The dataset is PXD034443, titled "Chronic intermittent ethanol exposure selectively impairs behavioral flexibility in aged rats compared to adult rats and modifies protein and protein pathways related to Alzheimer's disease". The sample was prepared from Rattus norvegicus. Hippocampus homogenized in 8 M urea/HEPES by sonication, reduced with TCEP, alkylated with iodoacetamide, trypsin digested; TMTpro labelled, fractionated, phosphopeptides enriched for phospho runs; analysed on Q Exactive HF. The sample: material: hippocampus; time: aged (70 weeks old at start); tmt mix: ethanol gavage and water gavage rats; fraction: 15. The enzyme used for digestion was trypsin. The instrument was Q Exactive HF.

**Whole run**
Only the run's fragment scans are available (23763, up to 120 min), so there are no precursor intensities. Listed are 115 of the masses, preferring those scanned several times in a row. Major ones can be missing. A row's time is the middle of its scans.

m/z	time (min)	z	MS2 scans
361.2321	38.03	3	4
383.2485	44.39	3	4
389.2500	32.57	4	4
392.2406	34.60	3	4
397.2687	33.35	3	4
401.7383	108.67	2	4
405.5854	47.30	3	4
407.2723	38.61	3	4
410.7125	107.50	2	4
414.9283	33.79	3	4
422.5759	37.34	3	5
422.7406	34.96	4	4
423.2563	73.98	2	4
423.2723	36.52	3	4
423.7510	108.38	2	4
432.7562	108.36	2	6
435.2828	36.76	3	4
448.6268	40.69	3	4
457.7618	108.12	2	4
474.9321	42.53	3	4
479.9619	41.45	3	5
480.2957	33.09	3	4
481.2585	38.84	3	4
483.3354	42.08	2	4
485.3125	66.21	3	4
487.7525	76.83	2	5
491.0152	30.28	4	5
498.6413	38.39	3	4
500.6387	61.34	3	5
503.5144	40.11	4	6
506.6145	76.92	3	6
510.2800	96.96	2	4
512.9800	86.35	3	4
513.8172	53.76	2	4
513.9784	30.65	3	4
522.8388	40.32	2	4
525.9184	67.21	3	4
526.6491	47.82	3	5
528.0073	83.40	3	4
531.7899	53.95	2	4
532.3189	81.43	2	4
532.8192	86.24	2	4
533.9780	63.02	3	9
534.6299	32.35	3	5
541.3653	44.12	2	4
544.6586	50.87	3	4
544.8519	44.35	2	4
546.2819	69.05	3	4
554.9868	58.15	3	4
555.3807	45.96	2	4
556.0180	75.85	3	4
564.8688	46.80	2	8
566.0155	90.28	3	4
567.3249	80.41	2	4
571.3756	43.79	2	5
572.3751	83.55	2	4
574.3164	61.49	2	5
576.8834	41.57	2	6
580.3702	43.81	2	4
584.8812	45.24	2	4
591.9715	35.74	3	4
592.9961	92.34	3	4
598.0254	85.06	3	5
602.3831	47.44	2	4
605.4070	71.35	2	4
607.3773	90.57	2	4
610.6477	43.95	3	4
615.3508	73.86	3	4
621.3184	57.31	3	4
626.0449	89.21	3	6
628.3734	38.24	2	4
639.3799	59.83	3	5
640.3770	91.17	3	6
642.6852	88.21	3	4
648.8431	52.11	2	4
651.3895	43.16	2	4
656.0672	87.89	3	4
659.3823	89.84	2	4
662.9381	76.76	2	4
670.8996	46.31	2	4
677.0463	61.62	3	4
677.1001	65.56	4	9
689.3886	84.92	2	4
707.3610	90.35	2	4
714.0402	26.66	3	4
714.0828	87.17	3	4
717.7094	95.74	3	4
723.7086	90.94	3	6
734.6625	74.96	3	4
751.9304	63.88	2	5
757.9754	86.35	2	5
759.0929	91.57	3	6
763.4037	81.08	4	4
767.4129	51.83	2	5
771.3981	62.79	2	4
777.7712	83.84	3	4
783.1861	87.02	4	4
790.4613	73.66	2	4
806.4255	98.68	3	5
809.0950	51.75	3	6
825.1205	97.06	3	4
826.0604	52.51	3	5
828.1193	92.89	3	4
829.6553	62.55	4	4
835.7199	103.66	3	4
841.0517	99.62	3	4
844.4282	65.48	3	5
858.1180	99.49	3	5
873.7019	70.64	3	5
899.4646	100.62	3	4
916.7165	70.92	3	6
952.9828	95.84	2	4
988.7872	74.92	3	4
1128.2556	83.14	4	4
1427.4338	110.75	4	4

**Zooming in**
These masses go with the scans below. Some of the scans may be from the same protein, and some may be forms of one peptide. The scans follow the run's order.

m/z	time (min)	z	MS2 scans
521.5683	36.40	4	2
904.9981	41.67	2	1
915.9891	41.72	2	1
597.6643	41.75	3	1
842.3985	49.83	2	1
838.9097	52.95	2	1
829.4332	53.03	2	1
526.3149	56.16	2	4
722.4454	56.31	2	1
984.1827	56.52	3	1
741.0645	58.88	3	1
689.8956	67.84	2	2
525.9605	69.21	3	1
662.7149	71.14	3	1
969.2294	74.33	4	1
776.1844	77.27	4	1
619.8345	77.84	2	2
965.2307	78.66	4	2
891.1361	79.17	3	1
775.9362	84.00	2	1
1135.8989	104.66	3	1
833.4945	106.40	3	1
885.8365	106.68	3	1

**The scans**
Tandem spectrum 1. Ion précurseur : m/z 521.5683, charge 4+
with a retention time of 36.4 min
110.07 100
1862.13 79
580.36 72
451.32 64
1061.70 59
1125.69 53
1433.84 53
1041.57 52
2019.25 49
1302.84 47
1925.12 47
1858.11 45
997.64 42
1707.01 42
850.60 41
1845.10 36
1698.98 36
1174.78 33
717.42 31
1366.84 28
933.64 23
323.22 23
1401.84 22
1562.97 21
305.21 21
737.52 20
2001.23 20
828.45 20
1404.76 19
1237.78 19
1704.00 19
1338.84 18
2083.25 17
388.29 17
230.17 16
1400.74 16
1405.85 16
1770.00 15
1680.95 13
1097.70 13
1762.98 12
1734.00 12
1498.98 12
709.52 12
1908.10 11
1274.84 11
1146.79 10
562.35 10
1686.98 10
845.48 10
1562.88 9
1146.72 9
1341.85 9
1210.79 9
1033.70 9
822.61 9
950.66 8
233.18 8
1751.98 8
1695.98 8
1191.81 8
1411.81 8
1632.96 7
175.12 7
Top hit: (tmtpro)-K(tmtpro)LM(ox)QLQHEK(tmtpro)
How sure: very strong, 99%
Fragment matches: 110.07 [Imm-H], 580.36 [y2], 451.32 [y1], 1061.70 [b4-CH4SO], 1125.69 [b4], 1302.84 [b6-CH4SO], 997.64 [b3], 850.60 [b2], 1174.78 [b5-CH4SO], 717.42 [y3], 1366.84 [b6], 933.64 [b3-CH4SO], 305.21 [cleaved tag], 737.52 [b1], 828.45 [y4-NH3], 1338.84 [a6], 2083.25 [precursor], 1097.70 [a4], 709.52 [a1], 562.35 [y2-H2O], 845.48 [y4], 822.61 [a2]

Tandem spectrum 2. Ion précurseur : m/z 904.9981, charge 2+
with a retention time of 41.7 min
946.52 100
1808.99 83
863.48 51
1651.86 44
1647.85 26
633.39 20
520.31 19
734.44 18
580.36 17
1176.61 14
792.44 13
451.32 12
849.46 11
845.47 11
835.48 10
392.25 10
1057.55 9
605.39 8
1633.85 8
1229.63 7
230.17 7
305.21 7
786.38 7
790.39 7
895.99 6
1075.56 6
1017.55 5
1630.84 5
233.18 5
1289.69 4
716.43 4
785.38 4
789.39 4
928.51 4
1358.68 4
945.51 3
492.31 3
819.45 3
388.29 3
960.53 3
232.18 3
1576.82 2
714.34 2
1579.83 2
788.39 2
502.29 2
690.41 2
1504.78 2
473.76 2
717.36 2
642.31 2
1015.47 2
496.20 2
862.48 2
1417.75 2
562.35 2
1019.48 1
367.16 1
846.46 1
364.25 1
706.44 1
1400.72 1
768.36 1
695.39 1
Top hit: (tmtpro)-SQITEPGPDEK(tmtpro)
How sure: very strong, 99%
Fragment matches: 946.52 [y6], 1808.99 [precursor], 863.48 [b5], 633.39 [b3], 520.31 [b2], 734.44 [b4], 580.36 [y2], 1176.61 [y8], 792.44 [y4], 451.32 [y1], 849.46 [y5], 845.47 [b5-H2O], 835.48 [a5], 392.25 [b1], 1057.55 [y7-H2O], 605.39 [a3], 1229.63 [b9], 305.21 [cleaved tag], 895.99 [precursor-H2O^2], 1075.56 [y7], 1017.55 [b7], 1289.69 [y9], 716.43 [b4-H2O], 928.51 [y6-H2O], 1358.68 [b10], 492.31 [a2], 960.53 [b6], 502.29 [b2-H2O], 473.76 [y6^2], 496.20 [int. PGPDE], 1417.75 [y10], 562.35 [y2-H2O], 367.16 [int. PGPD], 846.46 [b5-NH3], 364.25 [a1], 706.44 [a4], 1400.72 [y10-NH3], 695.39 [y3]

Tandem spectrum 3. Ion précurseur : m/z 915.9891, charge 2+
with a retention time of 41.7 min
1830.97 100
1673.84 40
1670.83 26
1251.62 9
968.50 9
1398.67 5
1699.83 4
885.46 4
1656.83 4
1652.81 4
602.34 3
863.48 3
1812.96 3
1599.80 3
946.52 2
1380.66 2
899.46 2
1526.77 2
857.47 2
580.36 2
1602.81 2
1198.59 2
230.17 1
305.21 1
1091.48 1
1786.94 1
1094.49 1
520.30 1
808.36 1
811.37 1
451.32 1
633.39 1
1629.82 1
Top hit: (tmtpro)-SQITEPGPDEK(tmtpro) with a sodium ion in place of a proton (+21.982 Da); the site is not settled
How sure: weak, 40%
Fragment matches: 1830.97 [precursor], 1251.62 [b9], 968.50 [y6], 863.48 [b5], 1380.66 [b10], 580.36 [y2], 1198.59 [y8], 305.21 [cleaved tag], 520.30 [b2], 451.32 [y1], 633.39 [b3]

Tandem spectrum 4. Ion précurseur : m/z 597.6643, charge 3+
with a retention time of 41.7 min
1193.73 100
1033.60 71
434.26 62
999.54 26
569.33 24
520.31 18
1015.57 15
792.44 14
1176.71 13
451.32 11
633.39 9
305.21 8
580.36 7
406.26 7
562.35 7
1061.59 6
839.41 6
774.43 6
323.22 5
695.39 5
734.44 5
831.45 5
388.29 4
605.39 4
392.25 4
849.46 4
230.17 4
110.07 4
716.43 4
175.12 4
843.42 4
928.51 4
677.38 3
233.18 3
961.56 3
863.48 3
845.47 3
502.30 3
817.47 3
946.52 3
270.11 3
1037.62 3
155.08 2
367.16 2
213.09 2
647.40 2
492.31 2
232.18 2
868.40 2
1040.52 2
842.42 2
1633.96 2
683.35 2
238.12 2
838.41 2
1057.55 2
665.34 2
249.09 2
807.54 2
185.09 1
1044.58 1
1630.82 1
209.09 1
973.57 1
Relative to scan 2, the neutral mass is about 18.01 Da lighter. Recurring here: that scan's b3, b4, y1, y2, y3, y4, y5 and y6. Shifted by that mass: that scan's b5 to 845.47, b7 to 999.54, y7 to 1057.55.
Top hit: (tmtpro)-SQITE(-h2o)PGPDEK(tmtpro)
How sure: moderate, 80%
Fragment matches: 999.54 [b7], 520.31 [b2], 792.44 [y4], 451.32 [y1], 633.39 [b3], 305.21 [cleaved tag], 580.36 [y2], 562.35 [y2-H2O], 774.43 [y4-H2O], 695.39 [y3], 734.44 [b4], 831.45 [y5-H2O], 605.39 [a3], 392.25 [b1], 849.46 [y5], 716.43 [b4-H2O], 928.51 [y6-H2O], 677.38 [y3-H2O], 845.47 [b5], 502.30 [b2-H2O], 817.47 [a5], 946.52 [y6], 270.11 [int. GPD], 367.16 [int. TE(-h2o)PG], 492.31 [a2], 1040.52 [y7-NH3], 1057.55 [y7]

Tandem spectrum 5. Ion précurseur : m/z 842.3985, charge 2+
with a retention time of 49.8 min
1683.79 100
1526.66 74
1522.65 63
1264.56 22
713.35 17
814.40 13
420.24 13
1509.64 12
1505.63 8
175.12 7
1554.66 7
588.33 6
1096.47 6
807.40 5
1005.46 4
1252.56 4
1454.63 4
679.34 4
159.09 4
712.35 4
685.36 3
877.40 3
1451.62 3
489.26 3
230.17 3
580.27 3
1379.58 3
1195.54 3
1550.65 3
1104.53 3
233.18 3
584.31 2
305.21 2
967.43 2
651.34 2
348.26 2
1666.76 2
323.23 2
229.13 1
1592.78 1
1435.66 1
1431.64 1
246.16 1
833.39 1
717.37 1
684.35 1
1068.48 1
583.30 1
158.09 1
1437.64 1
Top hit: (tmtpro)-DC(cam)VQC(cam)EVGWAR
How sure: very strong, 99%
Fragment matches: 1683.79 [precursor], 1264.56 [y10], 420.24 [b1], 175.12 [y1], 588.33 [y5], 1096.47 [b6], 807.40 [b4], 1005.46 [y8], 1252.56 [b8], 679.34 [b3], 159.09 [Imm-W], 877.40 [y7], 489.26 [y4], 580.27 [b2], 1195.54 [b7], 1104.53 [y9], 305.21 [cleaved tag], 967.43 [b5], 651.34 [a3], 229.13 [y2-NH3], 246.16 [y2], 833.39 [precursor-H2O^2], 717.37 [y6], 1068.48 [a6], 158.09 [y1-NH3]

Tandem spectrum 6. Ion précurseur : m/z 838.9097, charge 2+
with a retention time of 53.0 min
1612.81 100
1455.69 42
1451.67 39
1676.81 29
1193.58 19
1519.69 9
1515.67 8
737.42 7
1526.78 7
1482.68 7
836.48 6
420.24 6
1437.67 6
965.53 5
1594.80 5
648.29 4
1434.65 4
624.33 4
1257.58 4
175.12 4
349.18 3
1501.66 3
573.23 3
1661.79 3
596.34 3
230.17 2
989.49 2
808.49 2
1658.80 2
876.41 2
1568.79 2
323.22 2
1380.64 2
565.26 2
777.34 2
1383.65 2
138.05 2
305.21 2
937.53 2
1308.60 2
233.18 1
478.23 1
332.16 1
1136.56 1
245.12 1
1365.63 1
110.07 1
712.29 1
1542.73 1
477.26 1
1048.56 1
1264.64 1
Top hit: (tmtpro)-DGFLVEM(ox)SESSR
How sure: strong, 90%
Fragment matches: 1676.81 [precursor], 1193.58 [y11-CH4SO], 737.42 [b4], 836.48 [b5], 420.24 [b1], 965.53 [b6], 648.29 [y6-CH4SO], 624.33 [b3], 1257.58 [y11], 175.12 [y1], 349.18 [y3], 596.34 [a3], 989.49 [y9-CH4SO], 808.49 [a5], 876.41 [y8-CH4SO], 565.26 [y5], 777.34 [y7-CH4SO], 305.21 [cleaved tag], 937.53 [a6], 478.23 [y4], 332.16 [y3-NH3], 1136.56 [y10-CH4SO], 245.12 [y2-NH3], 712.29 [y6], 477.26 [b2], 1048.56 [b7-CH4SO], 1264.64 [b9-CH4SO]

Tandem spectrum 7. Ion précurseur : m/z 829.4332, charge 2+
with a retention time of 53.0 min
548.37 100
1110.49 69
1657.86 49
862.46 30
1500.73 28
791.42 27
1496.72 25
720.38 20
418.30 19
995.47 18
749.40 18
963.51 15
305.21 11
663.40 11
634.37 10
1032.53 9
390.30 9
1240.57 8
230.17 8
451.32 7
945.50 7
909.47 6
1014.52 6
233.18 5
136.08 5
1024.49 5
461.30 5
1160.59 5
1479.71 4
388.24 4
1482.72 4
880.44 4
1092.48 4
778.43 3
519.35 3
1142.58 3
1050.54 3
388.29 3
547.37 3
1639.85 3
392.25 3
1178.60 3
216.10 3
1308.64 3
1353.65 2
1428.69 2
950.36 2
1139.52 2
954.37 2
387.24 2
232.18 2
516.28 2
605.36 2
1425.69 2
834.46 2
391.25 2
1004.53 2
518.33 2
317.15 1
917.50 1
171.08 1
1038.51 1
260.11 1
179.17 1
Top hit: (tmtpro)-ITDDMDDPK(tmtpro)
How sure: very strong, 99%
Fragment matches: 548.37 [y2], 1110.49 [b7], 1657.86 [precursor], 418.30 [b1], 995.47 [b6], 749.40 [b4], 305.21 [cleaved tag], 663.40 [y3], 634.37 [b3], 390.30 [a1], 1240.57 [y8], 451.32 [y1], 909.47 [y5], 1024.49 [y6], 880.44 [b5], 1092.48 [b7-H2O], 778.43 [y4], 519.35 [b2], 1139.52 [y7]

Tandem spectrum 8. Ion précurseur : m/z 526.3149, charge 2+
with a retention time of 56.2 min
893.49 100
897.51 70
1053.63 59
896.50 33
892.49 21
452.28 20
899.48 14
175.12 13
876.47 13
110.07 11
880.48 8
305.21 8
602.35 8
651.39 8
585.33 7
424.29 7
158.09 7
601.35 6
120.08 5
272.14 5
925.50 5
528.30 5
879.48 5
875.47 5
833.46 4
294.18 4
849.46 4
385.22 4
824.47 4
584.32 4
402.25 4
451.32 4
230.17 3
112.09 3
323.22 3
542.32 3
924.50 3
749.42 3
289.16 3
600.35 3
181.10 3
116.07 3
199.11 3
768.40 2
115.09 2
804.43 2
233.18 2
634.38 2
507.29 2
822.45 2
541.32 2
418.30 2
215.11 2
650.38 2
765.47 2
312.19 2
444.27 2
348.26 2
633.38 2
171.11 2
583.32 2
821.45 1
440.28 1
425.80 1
Top hit: (tmtpro)-FPTLGGR
How sure: strong, 90%
Fragment matches: 452.28 [b1], 175.12 [y1], 305.21 [cleaved tag], 424.29 [a1], 158.09 [y1-NH3], 120.08 [Imm-F], 272.14 [y3-NH3], 385.22 [y4-NH3], 402.25 [y4], 112.09 [Imm-R-NH3], 289.16 [y3], 600.35 [y6], 215.11 [y2-NH3], 650.38 [b3], 583.32 [y6-NH3]

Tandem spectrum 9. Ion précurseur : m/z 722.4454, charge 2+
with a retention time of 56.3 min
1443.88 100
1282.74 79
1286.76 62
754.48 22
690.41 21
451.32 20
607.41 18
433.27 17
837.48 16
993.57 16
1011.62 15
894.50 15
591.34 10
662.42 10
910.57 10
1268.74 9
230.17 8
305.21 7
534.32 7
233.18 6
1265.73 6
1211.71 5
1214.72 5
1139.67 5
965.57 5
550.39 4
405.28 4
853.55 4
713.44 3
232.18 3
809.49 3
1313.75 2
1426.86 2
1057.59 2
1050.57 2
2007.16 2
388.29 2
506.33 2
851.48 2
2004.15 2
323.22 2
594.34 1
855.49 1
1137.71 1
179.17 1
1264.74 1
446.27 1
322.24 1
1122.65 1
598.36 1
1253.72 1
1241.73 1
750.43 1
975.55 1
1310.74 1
Top hit: (tmtpro)-QTGVFGVK(tmtpro)
How sure: very strong, 99%
Fragment matches: 1443.88 [precursor], 754.48 [y4], 690.41 [b4], 451.32 [y1], 607.41 [y3], 433.27 [b1], 837.48 [b5], 993.57 [b7], 1011.62 [y7], 894.50 [b6], 591.34 [b3], 662.42 [a4], 910.57 [y6], 305.21 [cleaved tag], 534.32 [b2], 965.57 [a7], 550.39 [y2], 405.28 [a1], 853.55 [y5], 713.44 [precursor-H2O^2], 809.49 [a5], 506.33 [a2], 975.55 [b7-H2O]

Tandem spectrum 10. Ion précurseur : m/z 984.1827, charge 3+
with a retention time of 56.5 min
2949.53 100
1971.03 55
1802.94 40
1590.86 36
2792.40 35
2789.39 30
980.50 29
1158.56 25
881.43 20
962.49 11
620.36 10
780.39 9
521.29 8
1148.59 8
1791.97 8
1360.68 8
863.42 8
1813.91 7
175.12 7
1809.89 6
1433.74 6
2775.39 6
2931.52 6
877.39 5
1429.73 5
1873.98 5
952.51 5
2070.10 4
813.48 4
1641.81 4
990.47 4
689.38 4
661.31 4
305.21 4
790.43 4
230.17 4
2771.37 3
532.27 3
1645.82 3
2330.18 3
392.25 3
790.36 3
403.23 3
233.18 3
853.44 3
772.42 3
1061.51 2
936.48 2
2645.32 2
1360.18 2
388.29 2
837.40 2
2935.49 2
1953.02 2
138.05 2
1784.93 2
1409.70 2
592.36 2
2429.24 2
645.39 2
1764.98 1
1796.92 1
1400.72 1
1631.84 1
Top hit: (tmtpro)-SEVC(cam)TVPAPDK(tmtpro)PALSEEEVER
How sure: very strong, 99%
Fragment matches: 1971.03 [y15], 1802.94 [y13], 1590.86 [y11], 980.50 [b6], 1158.56 [y10], 881.43 [b5], 962.49 [b6-H2O], 620.36 [b3], 780.39 [b4], 521.29 [b2], 1148.59 [b8], 1360.68 [b10], 863.42 [b5-H2O], 175.12 [y1], 877.39 [y7], 1873.98 [y14], 952.51 [a6], 2070.10 [y16], 813.48 [int. PAPDK(tmtpro)], 990.47 [y8], 661.31 [y5], 305.21 [cleaved tag], 532.27 [y4], 392.25 [b1], 790.36 [y6], 403.23 [y3], 853.44 [y12^2], 1061.51 [y9], 1953.02 [y15-H2O], 1784.93 [y13-H2O], 592.36 [a3], 645.39 [int. PDK(tmtpro)]

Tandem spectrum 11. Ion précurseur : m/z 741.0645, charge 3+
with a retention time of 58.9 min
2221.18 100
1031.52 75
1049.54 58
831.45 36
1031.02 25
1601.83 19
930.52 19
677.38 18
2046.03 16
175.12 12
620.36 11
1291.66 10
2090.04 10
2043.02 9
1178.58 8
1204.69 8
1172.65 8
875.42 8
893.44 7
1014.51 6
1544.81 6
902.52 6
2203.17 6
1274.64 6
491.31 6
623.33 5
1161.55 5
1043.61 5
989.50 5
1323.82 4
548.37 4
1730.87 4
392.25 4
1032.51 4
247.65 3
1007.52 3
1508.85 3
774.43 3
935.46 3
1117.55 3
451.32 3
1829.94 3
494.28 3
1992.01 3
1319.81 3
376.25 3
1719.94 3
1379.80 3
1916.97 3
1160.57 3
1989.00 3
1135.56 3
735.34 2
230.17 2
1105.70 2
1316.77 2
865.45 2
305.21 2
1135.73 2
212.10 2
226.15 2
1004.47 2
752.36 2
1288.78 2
Top hit: (tmtpro)-SVEGPGVLEPSLEEYRR
How sure: very strong, 99%
Fragment matches: 2221.18 [precursor], 1031.52 [y8-H2O], 1049.54 [y8], 831.45 [b6], 1601.83 [y14], 930.52 [b7], 677.38 [b4], 175.12 [y1], 620.36 [b3], 1291.66 [y10], 1178.58 [y9], 1172.65 [b9], 1544.81 [y13], 902.52 [a7], 1274.64 [y10-NH3], 491.31 [b2], 623.33 [y4], 1161.55 [y9-NH3], 1043.61 [b8], 1730.87 [y15], 392.25 [b1], 1032.51 [y8-NH3], 247.65 [y3^2], 774.43 [b5], 935.46 [y7-NH3], 1829.94 [y16], 494.28 [y3], 1160.57 [y9-H2O], 735.34 [y5-NH3], 865.45 [y6], 305.21 [cleaved tag], 212.10 [int. GPG], 752.36 [y5]

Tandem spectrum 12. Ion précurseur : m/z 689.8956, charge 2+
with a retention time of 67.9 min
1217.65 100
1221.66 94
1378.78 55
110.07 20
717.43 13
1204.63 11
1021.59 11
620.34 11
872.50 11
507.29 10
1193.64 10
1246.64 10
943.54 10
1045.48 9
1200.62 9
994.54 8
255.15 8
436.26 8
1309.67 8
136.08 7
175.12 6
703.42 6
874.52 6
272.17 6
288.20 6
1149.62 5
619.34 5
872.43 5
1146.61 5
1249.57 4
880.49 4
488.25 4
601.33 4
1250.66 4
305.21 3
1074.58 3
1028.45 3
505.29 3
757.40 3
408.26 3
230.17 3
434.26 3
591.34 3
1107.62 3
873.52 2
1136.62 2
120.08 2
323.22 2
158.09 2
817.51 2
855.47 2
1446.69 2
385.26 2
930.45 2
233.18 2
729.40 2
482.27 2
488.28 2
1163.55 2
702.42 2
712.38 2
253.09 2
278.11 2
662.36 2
Top hit: (tmtpro)-MAPLYNLPR
How sure: very strong, 99%
Fragment matches: 1378.78 [precursor], 717.43 [b4], 872.50 [y7], 507.29 [b2], 943.54 [y8], 994.54 [b6], 255.15 [y2-NH3], 436.26 [b1], 136.08 [Imm-Y], 175.12 [y1], 272.17 [y2], 880.49 [b5], 305.21 [cleaved tag], 408.26 [a1], 1107.62 [b7], 158.09 [y1-NH3], 855.47 [y7-NH3], 385.26 [y3], 482.27 [y4-NH3], 662.36 [y5]

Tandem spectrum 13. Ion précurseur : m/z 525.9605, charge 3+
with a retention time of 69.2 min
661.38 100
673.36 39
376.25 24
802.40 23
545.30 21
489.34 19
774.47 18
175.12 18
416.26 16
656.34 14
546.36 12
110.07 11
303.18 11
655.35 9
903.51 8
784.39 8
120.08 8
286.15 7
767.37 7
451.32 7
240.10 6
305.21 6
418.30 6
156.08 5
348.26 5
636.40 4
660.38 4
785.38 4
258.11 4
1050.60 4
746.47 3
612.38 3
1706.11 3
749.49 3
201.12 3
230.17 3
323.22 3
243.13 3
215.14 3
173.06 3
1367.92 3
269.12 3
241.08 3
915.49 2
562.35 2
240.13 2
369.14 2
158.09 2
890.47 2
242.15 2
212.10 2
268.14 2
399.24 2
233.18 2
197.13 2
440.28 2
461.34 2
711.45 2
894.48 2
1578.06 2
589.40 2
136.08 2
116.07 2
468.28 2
Top hit: (tmtpro)-ALGDLEQEIQR
How sure: very strong, 99%
Fragment matches: 661.38 [b4], 673.36 [y5], 376.25 [b1], 802.40 [y6], 545.30 [y4], 489.34 [b2], 774.47 [b5], 175.12 [y1], 416.26 [y3], 656.34 [y5-NH3], 546.36 [b3], 303.18 [y2], 655.35 [y5-H2O], 903.51 [b6], 784.39 [y6-H2O], 286.15 [y2-NH3], 240.10 [int. EQ-H2O], 305.21 [cleaved tag], 348.26 [a1], 785.38 [y6-NH3], 258.11 [int. EQ], 746.47 [a5], 243.13 [int. LE], 215.14 [int. LE-CO], 173.06 [int. GD], 915.49 [y7], 158.09 [y1-NH3], 242.15 [int. IQ], 399.24 [y3-NH3], 461.34 [a2]

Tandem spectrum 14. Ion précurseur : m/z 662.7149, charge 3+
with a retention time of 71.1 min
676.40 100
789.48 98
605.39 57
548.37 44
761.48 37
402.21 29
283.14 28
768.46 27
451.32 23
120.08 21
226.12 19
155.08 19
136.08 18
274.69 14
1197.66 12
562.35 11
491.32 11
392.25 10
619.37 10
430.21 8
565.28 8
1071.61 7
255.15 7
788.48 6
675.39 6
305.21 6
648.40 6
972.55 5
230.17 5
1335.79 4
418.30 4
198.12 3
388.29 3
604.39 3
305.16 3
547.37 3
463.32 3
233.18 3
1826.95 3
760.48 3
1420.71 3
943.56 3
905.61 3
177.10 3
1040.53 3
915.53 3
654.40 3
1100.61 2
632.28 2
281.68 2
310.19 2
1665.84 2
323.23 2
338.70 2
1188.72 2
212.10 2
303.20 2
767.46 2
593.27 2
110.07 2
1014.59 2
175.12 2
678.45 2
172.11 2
Top hit: (tmtpro)-SVAGGIPGAGFYGPK(tmtpro)
How sure: very strong, 99%
Fragment matches: 676.40 [b5], 789.48 [b6], 605.39 [y3], 548.37 [y2], 761.48 [a6], 283.14 [int. PGAG], 768.46 [y4], 451.32 [y1], 120.08 [Imm-F], 226.12 [int. PGA], 155.08 [int. PG], 136.08 [Imm-Y], 274.69 [y2^2], 1197.66 [y9], 562.35 [b3], 491.32 [b2], 392.25 [b1], 619.37 [b4], 430.21 [int. PGAGF], 1071.61 [b10], 305.21 [cleaved tag], 648.40 [a5], 972.55 [y6], 463.32 [a2], 943.56 [b8], 915.53 [y5], 1100.61 [y8], 303.20 [y3^2], 593.27 [int. PGAGFY], 1014.59 [b9]

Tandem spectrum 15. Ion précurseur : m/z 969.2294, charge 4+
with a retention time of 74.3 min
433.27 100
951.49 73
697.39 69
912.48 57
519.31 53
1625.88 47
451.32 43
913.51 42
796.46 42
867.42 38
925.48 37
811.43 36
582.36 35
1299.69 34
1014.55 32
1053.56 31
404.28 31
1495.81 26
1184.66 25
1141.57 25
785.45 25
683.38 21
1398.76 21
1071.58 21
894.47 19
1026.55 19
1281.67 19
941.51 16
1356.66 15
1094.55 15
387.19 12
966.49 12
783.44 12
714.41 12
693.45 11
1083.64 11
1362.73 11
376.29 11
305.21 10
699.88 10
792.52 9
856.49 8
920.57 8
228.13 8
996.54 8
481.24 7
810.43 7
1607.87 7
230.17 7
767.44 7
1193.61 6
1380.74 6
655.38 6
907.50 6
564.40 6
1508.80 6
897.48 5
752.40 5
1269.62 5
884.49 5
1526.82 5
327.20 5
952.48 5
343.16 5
Top hit: (tmtpro)-QPPSAQTGLDVQVVSAAGDSGTM(ox)SQDTEVDMK(tmtpro)
How sure: very strong, 99%
Fragment matches: 433.27 [b1], 697.39 [y3], 1625.88 [b13], 451.32 [y1], 913.51 [b6], 796.46 [y4], 582.36 [y2], 1299.69 [b10], 1014.55 [b7], 1053.56 [b8-H2O], 1184.66 [b9], 1141.57 [y7], 785.45 [b5], 1398.76 [b11], 1071.58 [b8], 1026.55 [y6], 1281.67 [b10-H2O], 1356.66 [y9], 387.19 [int. TGLD], 714.41 [b4], 305.21 [cleaved tag], 228.13 [int. VQ], 996.54 [b7-H2O], 481.24 [int. PPSAQ], 1607.87 [b13-H2O], 767.44 [b5-H2O], 1380.74 [b11-H2O], 1508.80 [b12-H2O], 1526.82 [b12], 327.20 [int. VQV], 343.16 [int. DVQ]

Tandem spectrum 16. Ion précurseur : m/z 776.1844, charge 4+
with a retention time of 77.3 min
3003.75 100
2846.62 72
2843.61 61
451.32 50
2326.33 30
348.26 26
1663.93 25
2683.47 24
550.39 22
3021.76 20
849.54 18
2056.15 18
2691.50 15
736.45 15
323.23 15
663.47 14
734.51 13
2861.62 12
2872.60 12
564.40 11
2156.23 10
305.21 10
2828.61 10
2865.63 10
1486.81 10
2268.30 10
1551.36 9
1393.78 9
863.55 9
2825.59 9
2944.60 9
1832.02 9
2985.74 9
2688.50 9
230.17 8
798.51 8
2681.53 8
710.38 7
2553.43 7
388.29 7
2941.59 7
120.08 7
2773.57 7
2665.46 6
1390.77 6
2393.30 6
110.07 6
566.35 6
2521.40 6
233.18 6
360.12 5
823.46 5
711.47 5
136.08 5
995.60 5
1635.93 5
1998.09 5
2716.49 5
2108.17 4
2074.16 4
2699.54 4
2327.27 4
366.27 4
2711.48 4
Top hit: (tmtpro)-NYQLTSGYK(tmtpro)PAPM(ox)DLSFIK(tmtpro)
How sure: very strong, 99%
Fragment matches: 451.32 [y1], 1663.93 [b9], 2683.47 [y18], 564.40 [y2], 305.21 [cleaved tag], 1551.36 [precursor^2], 1832.02 [b11], 798.51 [y4], 710.38 [b3], 120.08 [Imm-F], 2665.46 [y18-H2O], 823.46 [b4], 711.47 [y3], 136.08 [Imm-Y], 1635.93 [a9], 2074.16 [y13-NH3], 2327.27 [b16-CH4SO]

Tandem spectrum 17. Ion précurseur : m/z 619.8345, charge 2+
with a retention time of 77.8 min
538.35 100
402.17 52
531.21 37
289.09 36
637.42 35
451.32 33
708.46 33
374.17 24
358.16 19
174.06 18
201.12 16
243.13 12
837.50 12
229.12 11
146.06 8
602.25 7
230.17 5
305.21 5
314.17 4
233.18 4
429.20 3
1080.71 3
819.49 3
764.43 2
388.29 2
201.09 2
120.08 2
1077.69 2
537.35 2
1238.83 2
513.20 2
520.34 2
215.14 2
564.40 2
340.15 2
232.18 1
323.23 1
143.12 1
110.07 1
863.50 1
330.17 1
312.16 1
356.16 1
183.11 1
Top hit: (ac)-MDLEAVSK(tmtpro)
How sure: very strong, 99%
Fragment matches: 538.35 [y2], 402.17 [b3], 531.21 [b4], 289.09 [b2], 637.42 [y3], 451.32 [y1], 708.46 [y4], 374.17 [a3], 358.16 [int. DLE], 174.06 [b1], 201.12 [int. DL-CO], 243.13 [int. LE], 837.50 [y5], 229.12 [int. DL], 146.06 [a1], 602.25 [b5], 305.21 [cleaved tag], 314.17 [int. LEA], 429.20 [int. DLEA], 819.49 [y5-H2O], 201.09 [int. EA], 513.20 [b4-H2O], 520.34 [y2-H2O], 215.14 [int. LE-CO], 340.15 [int. DLE-H2O]

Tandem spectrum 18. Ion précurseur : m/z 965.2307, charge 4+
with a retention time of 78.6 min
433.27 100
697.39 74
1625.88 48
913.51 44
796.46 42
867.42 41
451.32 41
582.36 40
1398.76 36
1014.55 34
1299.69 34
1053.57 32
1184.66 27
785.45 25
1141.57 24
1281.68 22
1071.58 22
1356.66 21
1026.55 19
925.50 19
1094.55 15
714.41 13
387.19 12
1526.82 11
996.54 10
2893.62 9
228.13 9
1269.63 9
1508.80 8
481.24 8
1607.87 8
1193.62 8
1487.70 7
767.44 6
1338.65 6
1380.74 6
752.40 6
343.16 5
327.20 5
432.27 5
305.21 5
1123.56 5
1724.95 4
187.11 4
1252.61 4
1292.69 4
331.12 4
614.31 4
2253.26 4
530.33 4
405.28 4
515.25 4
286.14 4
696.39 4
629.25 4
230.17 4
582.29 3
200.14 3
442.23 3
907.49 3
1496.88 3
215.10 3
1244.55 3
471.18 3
Compared with scan 15, the neutral mass is about 15.99 Da lighter. The peaks in common include scan 15's b13, y1, y2, y3, y4, y6, y7 and y9.
Top hit: (tmtpro)-QPPSAQTGLDVQVVSAAGDSGTMSQDTEVDMK(tmtpro)
How sure: very strong, 99%
Fragment matches: 433.27 [b1], 697.39 [y3], 1625.88 [b13], 913.51 [b6], 796.46 [y4], 451.32 [y1], 582.36 [y2], 1398.76 [b11], 1014.55 [b7], 1299.69 [b10], 1053.57 [b8-H2O], 1184.66 [b9], 785.45 [b5], 1141.57 [y7], 1281.68 [b10-H2O], 1071.58 [b8], 1356.66 [y9], 1026.55 [y6], 925.50 [y5], 714.41 [b4], 387.19 [int. TGLD], 1526.82 [b12], 996.54 [b7-H2O], 228.13 [int. VQ], 1269.63 [y8], 1508.80 [b12-H2O], 481.24 [int. PPSAQ], 1607.87 [b13-H2O], 1487.70 [y10], 767.44 [b5-H2O], 1338.65 [y9-H2O], 1380.74 [b11-H2O], 343.16 [int. DVQ], 327.20 [int. VQV], 305.21 [cleaved tag], 1123.56 [y7-H2O], 1724.95 [b14], 187.11 [int. VS], 1252.61 [y8-NH3], 331.12 [int. SQD], 530.33 [b2], 405.28 [a1], 286.14 [int. GLD], 582.29 [int. PPSAQT], 200.14 [int. VQ-CO], 442.23 [int. DVQV], 907.49 [y5-H2O], 215.10 [int. DV]

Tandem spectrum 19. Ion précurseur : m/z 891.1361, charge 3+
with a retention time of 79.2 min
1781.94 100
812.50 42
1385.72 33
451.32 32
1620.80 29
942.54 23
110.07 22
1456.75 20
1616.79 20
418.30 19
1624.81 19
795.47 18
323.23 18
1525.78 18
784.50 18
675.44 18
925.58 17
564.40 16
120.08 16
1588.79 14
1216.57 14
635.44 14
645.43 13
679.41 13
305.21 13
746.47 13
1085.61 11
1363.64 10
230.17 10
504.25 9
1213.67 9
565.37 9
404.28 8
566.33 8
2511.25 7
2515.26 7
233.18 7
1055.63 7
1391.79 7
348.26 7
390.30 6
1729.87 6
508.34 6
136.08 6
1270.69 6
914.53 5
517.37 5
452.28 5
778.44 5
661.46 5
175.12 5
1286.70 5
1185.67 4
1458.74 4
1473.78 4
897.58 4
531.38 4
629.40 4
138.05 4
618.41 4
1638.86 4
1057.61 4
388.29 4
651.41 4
Top hit: (tmtpro)-VLTGHIC(cam)QGDAC(cam)IFC(cam)ALK(tmtpro)
How sure: very strong, 99%
Fragment matches: 812.50 [b5], 1385.72 [b10], 451.32 [y1], 942.54 [y5], 110.07 [Imm-H], 1456.75 [b11], 1616.79 [b12], 795.47 [y4], 784.50 [a5], 675.44 [b4], 925.58 [b6], 564.40 [y2], 120.08 [Imm-F], 1588.79 [a12], 635.44 [y3], 305.21 [cleaved tag], 1085.61 [b7], 1213.67 [b8], 404.28 [b1], 1055.63 [y6], 1729.87 [b13], 1270.69 [b9], 517.37 [b2], 778.44 [y4-NH3], 1286.70 [y8], 1185.67 [a8], 1458.74 [y10], 897.58 [a6], 618.41 [b3], 1057.61 [a7]

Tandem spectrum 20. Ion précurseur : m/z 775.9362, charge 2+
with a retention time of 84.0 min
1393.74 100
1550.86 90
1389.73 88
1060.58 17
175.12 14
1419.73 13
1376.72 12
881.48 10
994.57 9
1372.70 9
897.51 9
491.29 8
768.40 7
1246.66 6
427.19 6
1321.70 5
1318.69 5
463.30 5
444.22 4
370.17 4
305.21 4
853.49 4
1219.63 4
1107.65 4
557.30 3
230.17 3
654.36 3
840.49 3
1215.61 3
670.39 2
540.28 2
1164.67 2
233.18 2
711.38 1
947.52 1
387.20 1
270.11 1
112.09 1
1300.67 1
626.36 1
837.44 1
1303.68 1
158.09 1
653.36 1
Top hit: (tmtpro)-WYGGILLGPDR
How sure: very strong, 99%
Fragment matches: 1550.86 [precursor], 1060.58 [y10], 175.12 [y1], 881.48 [b5], 994.57 [b6], 897.51 [y9], 491.29 [b1], 768.40 [b4], 427.19 [y4-NH3], 463.30 [a1], 444.22 [y4], 370.17 [y3-NH3], 305.21 [cleaved tag], 853.49 [a5], 1107.65 [b7], 557.30 [y5], 654.36 [b2], 840.49 [y8], 670.39 [y6], 540.28 [y5-NH3], 1164.67 [b8], 711.38 [b3], 387.20 [y3], 270.11 [int. GPD], 112.09 [Imm-R-NH3], 626.36 [a2], 158.09 [y1-NH3], 653.36 [y6-NH3]

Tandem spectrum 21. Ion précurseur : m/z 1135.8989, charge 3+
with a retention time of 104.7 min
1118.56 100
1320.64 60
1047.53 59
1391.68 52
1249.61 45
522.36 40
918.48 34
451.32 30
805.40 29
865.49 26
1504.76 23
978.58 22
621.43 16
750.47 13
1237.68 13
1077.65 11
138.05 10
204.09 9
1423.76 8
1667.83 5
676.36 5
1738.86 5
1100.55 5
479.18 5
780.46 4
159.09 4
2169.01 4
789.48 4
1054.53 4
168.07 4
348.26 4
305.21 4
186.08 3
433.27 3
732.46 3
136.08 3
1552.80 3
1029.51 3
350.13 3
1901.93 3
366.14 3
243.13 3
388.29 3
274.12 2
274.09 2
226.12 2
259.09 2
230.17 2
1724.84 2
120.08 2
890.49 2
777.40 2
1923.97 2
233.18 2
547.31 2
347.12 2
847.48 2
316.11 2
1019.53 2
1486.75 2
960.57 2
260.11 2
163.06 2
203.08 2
Top hit: (tmtpro)-QNEEIEAMAAIYGEEWC(cam)VIDEVAK(tmtpro)
How sure: very strong, 99%
Fragment matches: 1118.56 [b7], 1320.64 [b9], 1047.53 [b6], 1391.68 [b10], 1249.61 [b8], 522.36 [y2], 918.48 [b5], 451.32 [y1], 805.40 [b4], 865.49 [y5], 1504.76 [b11], 978.58 [y6], 621.43 [y3], 750.47 [y4], 1237.68 [y8], 1077.65 [y7], 1423.76 [y9], 1667.83 [b12], 676.36 [b3], 1738.86 [y12], 1100.55 [b7-H2O], 479.18 [int. YGEE], 159.09 [Imm-W], 2169.01 [b16], 305.21 [cleaved tag], 433.27 [b1], 732.46 [y4-H2O], 136.08 [Imm-Y], 1552.80 [y10], 1029.51 [b6-H2O], 350.13 [int. YGE], 1901.93 [y13], 243.13 [int. EI], 274.12 [int. AMA], 259.09 [int. EE], 1724.84 [b13], 890.49 [a5], 777.40 [a4], 547.31 [b2], 347.12 [int. WC(cam)], 847.48 [y5-H2O], 316.11 [int. GEE], 1019.53 [a6], 1486.75 [b11-H2O], 960.57 [y6-H2O], 260.11 [int. C(cam)V], 203.08 [int. AM]

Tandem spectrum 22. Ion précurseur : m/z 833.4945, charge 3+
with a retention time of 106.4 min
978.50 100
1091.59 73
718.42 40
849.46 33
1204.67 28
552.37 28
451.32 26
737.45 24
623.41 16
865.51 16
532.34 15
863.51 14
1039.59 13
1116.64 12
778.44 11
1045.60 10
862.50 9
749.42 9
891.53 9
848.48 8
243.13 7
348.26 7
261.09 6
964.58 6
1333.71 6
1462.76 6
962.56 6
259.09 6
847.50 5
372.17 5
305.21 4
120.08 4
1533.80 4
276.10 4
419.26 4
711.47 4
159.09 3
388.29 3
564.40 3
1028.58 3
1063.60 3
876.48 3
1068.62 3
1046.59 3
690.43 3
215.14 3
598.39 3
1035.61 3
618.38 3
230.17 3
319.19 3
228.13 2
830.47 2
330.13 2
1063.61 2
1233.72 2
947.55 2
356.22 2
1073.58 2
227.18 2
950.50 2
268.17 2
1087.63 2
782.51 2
Top hit: (tmtpro)-SWSIIATAVLLPC(cam)AFLK(tmtpro)
How sure: very strong, 99%
Fragment matches: 451.32 [y1], 1039.59 [y6], 1116.64 [b8-H2O], 778.44 [b4], 1045.60 [b7-H2O], 891.53 [b5], 962.56 [b6], 305.21 [cleaved tag], 120.08 [Imm-F], 711.47 [y3], 159.09 [Imm-W], 564.40 [y2], 1035.61 [a7], 1063.61 [b7], 1233.72 [b9], 782.51 [y4]
Likely interfering peptide: (tmtpro)-LAEMLPSVSSILT (2+, m/z 832.98): 618.38 [b3], 749.42 [b4], 862.50 [b5], 1046.59 [b7]

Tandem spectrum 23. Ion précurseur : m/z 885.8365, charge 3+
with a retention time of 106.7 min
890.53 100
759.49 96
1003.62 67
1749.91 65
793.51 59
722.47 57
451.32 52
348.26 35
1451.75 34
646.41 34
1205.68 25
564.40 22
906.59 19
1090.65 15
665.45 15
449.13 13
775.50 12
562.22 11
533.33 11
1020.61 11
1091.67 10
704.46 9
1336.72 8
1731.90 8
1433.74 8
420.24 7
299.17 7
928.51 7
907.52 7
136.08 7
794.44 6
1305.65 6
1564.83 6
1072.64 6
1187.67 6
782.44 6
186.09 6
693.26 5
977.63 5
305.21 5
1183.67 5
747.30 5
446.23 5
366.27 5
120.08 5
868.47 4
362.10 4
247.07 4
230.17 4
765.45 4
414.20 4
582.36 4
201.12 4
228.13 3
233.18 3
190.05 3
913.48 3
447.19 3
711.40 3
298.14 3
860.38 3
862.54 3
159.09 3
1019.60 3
Top hit: (tmtpro)-DILLMLSDMDINAIAGTLK(tmtpro)
How sure: very strong, 99%
Fragment matches: 890.53 [b5], 759.49 [b4], 1003.62 [b6], 1749.91 [b13], 793.51 [y5], 722.47 [y4], 451.32 [y1], 1451.75 [b10], 646.41 [b3], 1205.68 [b8], 564.40 [y2], 906.59 [y6], 1090.65 [b7], 665.45 [y3], 449.13 [int. SDMD], 775.50 [y5-H2O], 533.33 [b2], 1091.67 [y8], 704.46 [y4-H2O], 1336.72 [b9], 1731.90 [b13-H2O], 1433.74 [b10-H2O], 420.24 [b1], 299.17 [int. INA], 1564.83 [b11], 1072.64 [b7-H2O], 1187.67 [b8-H2O], 186.09 [int. NA], 977.63 [y7], 305.21 [cleaved tag], 362.10 [int. DMD], 247.07 [int. DM], 414.20 [int. DINA], 201.12 [int. LS], 228.13 [int. IN], 447.19 [int. MLSD], 862.54 [a5]

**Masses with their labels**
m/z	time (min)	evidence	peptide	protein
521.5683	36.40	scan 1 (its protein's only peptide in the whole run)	(tmtpro)-K(tmtpro)LM(ox)QLQHEK(tmtpro)	Ccdc6 (rests on one peptide)
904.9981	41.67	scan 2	(tmtpro)-SQITEPGPDEK(tmtpro)	Impact
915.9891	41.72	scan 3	(tmtpro)-SQITEPGPDEK(tmtpro), carrying a sodium ion in place of a proton (+21.982 Da) at an undetermined site (only a guess)	Impact, if the peptide is right
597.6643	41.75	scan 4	(tmtpro)-SQITE(-h2o)PGPDEK(tmtpro) (uncertain)	Impact, if the peptide is right
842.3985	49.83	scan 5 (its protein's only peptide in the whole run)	(tmtpro)-DC(cam)VQC(cam)EVGWAR	Creld2 (rests on one peptide)
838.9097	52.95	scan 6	(tmtpro)-DGFLVEM(ox)SESSR	Abr
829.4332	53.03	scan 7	(tmtpro)-ITDDMDDPK(tmtpro)	Impact
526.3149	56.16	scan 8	(tmtpro)-FPTLGGR	Slc32a1
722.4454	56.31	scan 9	(tmtpro)-QTGVFGVK(tmtpro)	Abr (or a close relative)
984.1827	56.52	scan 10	(tmtpro)-SEVC(cam)TVPAPDK(tmtpro)PALSEEEVER	Eif4g3
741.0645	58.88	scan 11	(tmtpro)-SVEGPGVLEPSLEEYRR	Fam171a2
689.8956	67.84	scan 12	(tmtpro)-MAPLYNLPR	Ryr2
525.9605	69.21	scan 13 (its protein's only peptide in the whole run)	(tmtpro)-ALGDLEQEIQR	Mmrn2 (rests on one peptide)
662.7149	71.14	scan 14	(tmtpro)-SVAGGIPGAGFYGPK(tmtpro)	Ryr2
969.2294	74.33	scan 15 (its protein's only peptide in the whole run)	(tmtpro)-QPPSAQTGLDVQVVSAAGDSGTM(ox)SQDTEVDMK(tmtpro)	Slc3a2 (rests on one peptide)
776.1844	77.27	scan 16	(tmtpro)-NYQLTSGYK(tmtpro)PAPM(ox)DLSFIK(tmtpro)	Ryr2
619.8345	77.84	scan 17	(ac)-MDLEAVSK(tmtpro)	Pgm3
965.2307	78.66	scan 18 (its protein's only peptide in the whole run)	(tmtpro)-QPPSAQTGLDVQVVSAAGDSGTMSQDTEVDMK(tmtpro)	Slc3a2 (rests on one peptide)
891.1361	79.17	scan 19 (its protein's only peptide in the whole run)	(tmtpro)-VLTGHIC(cam)QGDAC(cam)IFC(cam)ALK(tmtpro)	Usp53 (rests on one peptide)
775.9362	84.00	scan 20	(tmtpro)-WYGGILLGPDR	Impact
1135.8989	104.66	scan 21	(tmtpro)-QNEEIEAMAAIYGEEWC(cam)VIDEVAK(tmtpro)	Impact
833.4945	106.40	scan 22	(tmtpro)-SWSIIATAVLLPC(cam)AFLK(tmtpro)	Slc32a1
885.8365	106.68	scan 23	(tmtpro)-DILLMLSDMDINAIAGTLK(tmtpro)	Abr

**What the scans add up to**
- Scans 2, 7, 20 and 21: 4 peptides of Protein IMPACT (Impact, Q5GFD9). These scans cover residues 12-35, 41-49, 117-127 and 265-275 of its 317 residues. Scans 3 and 4 may belong here too.
- Scans 6, 9 and 23: 3 peptides of Active breakpoint cluster region-related protein (Abr, A0A0G2JTR4). These scans cover residues 305-316, 641-648 and 704-722 of its 859 residues. 1 of the peptides could also come from a close relative.
- Scans 8 and 22: 2 peptides of Vesicular inhibitory amino acid transporter (Slc32a1, O35458). These scans cover residues 198-204 and 242-258 of its 525 residues.
- Scans 12, 14 and 16: 3 peptides of Ryanodine receptor 2 (Ryr2, B0LPN4). These scans cover residues 962-980, 1310-1324 and 3585-3593 of its 4955 residues.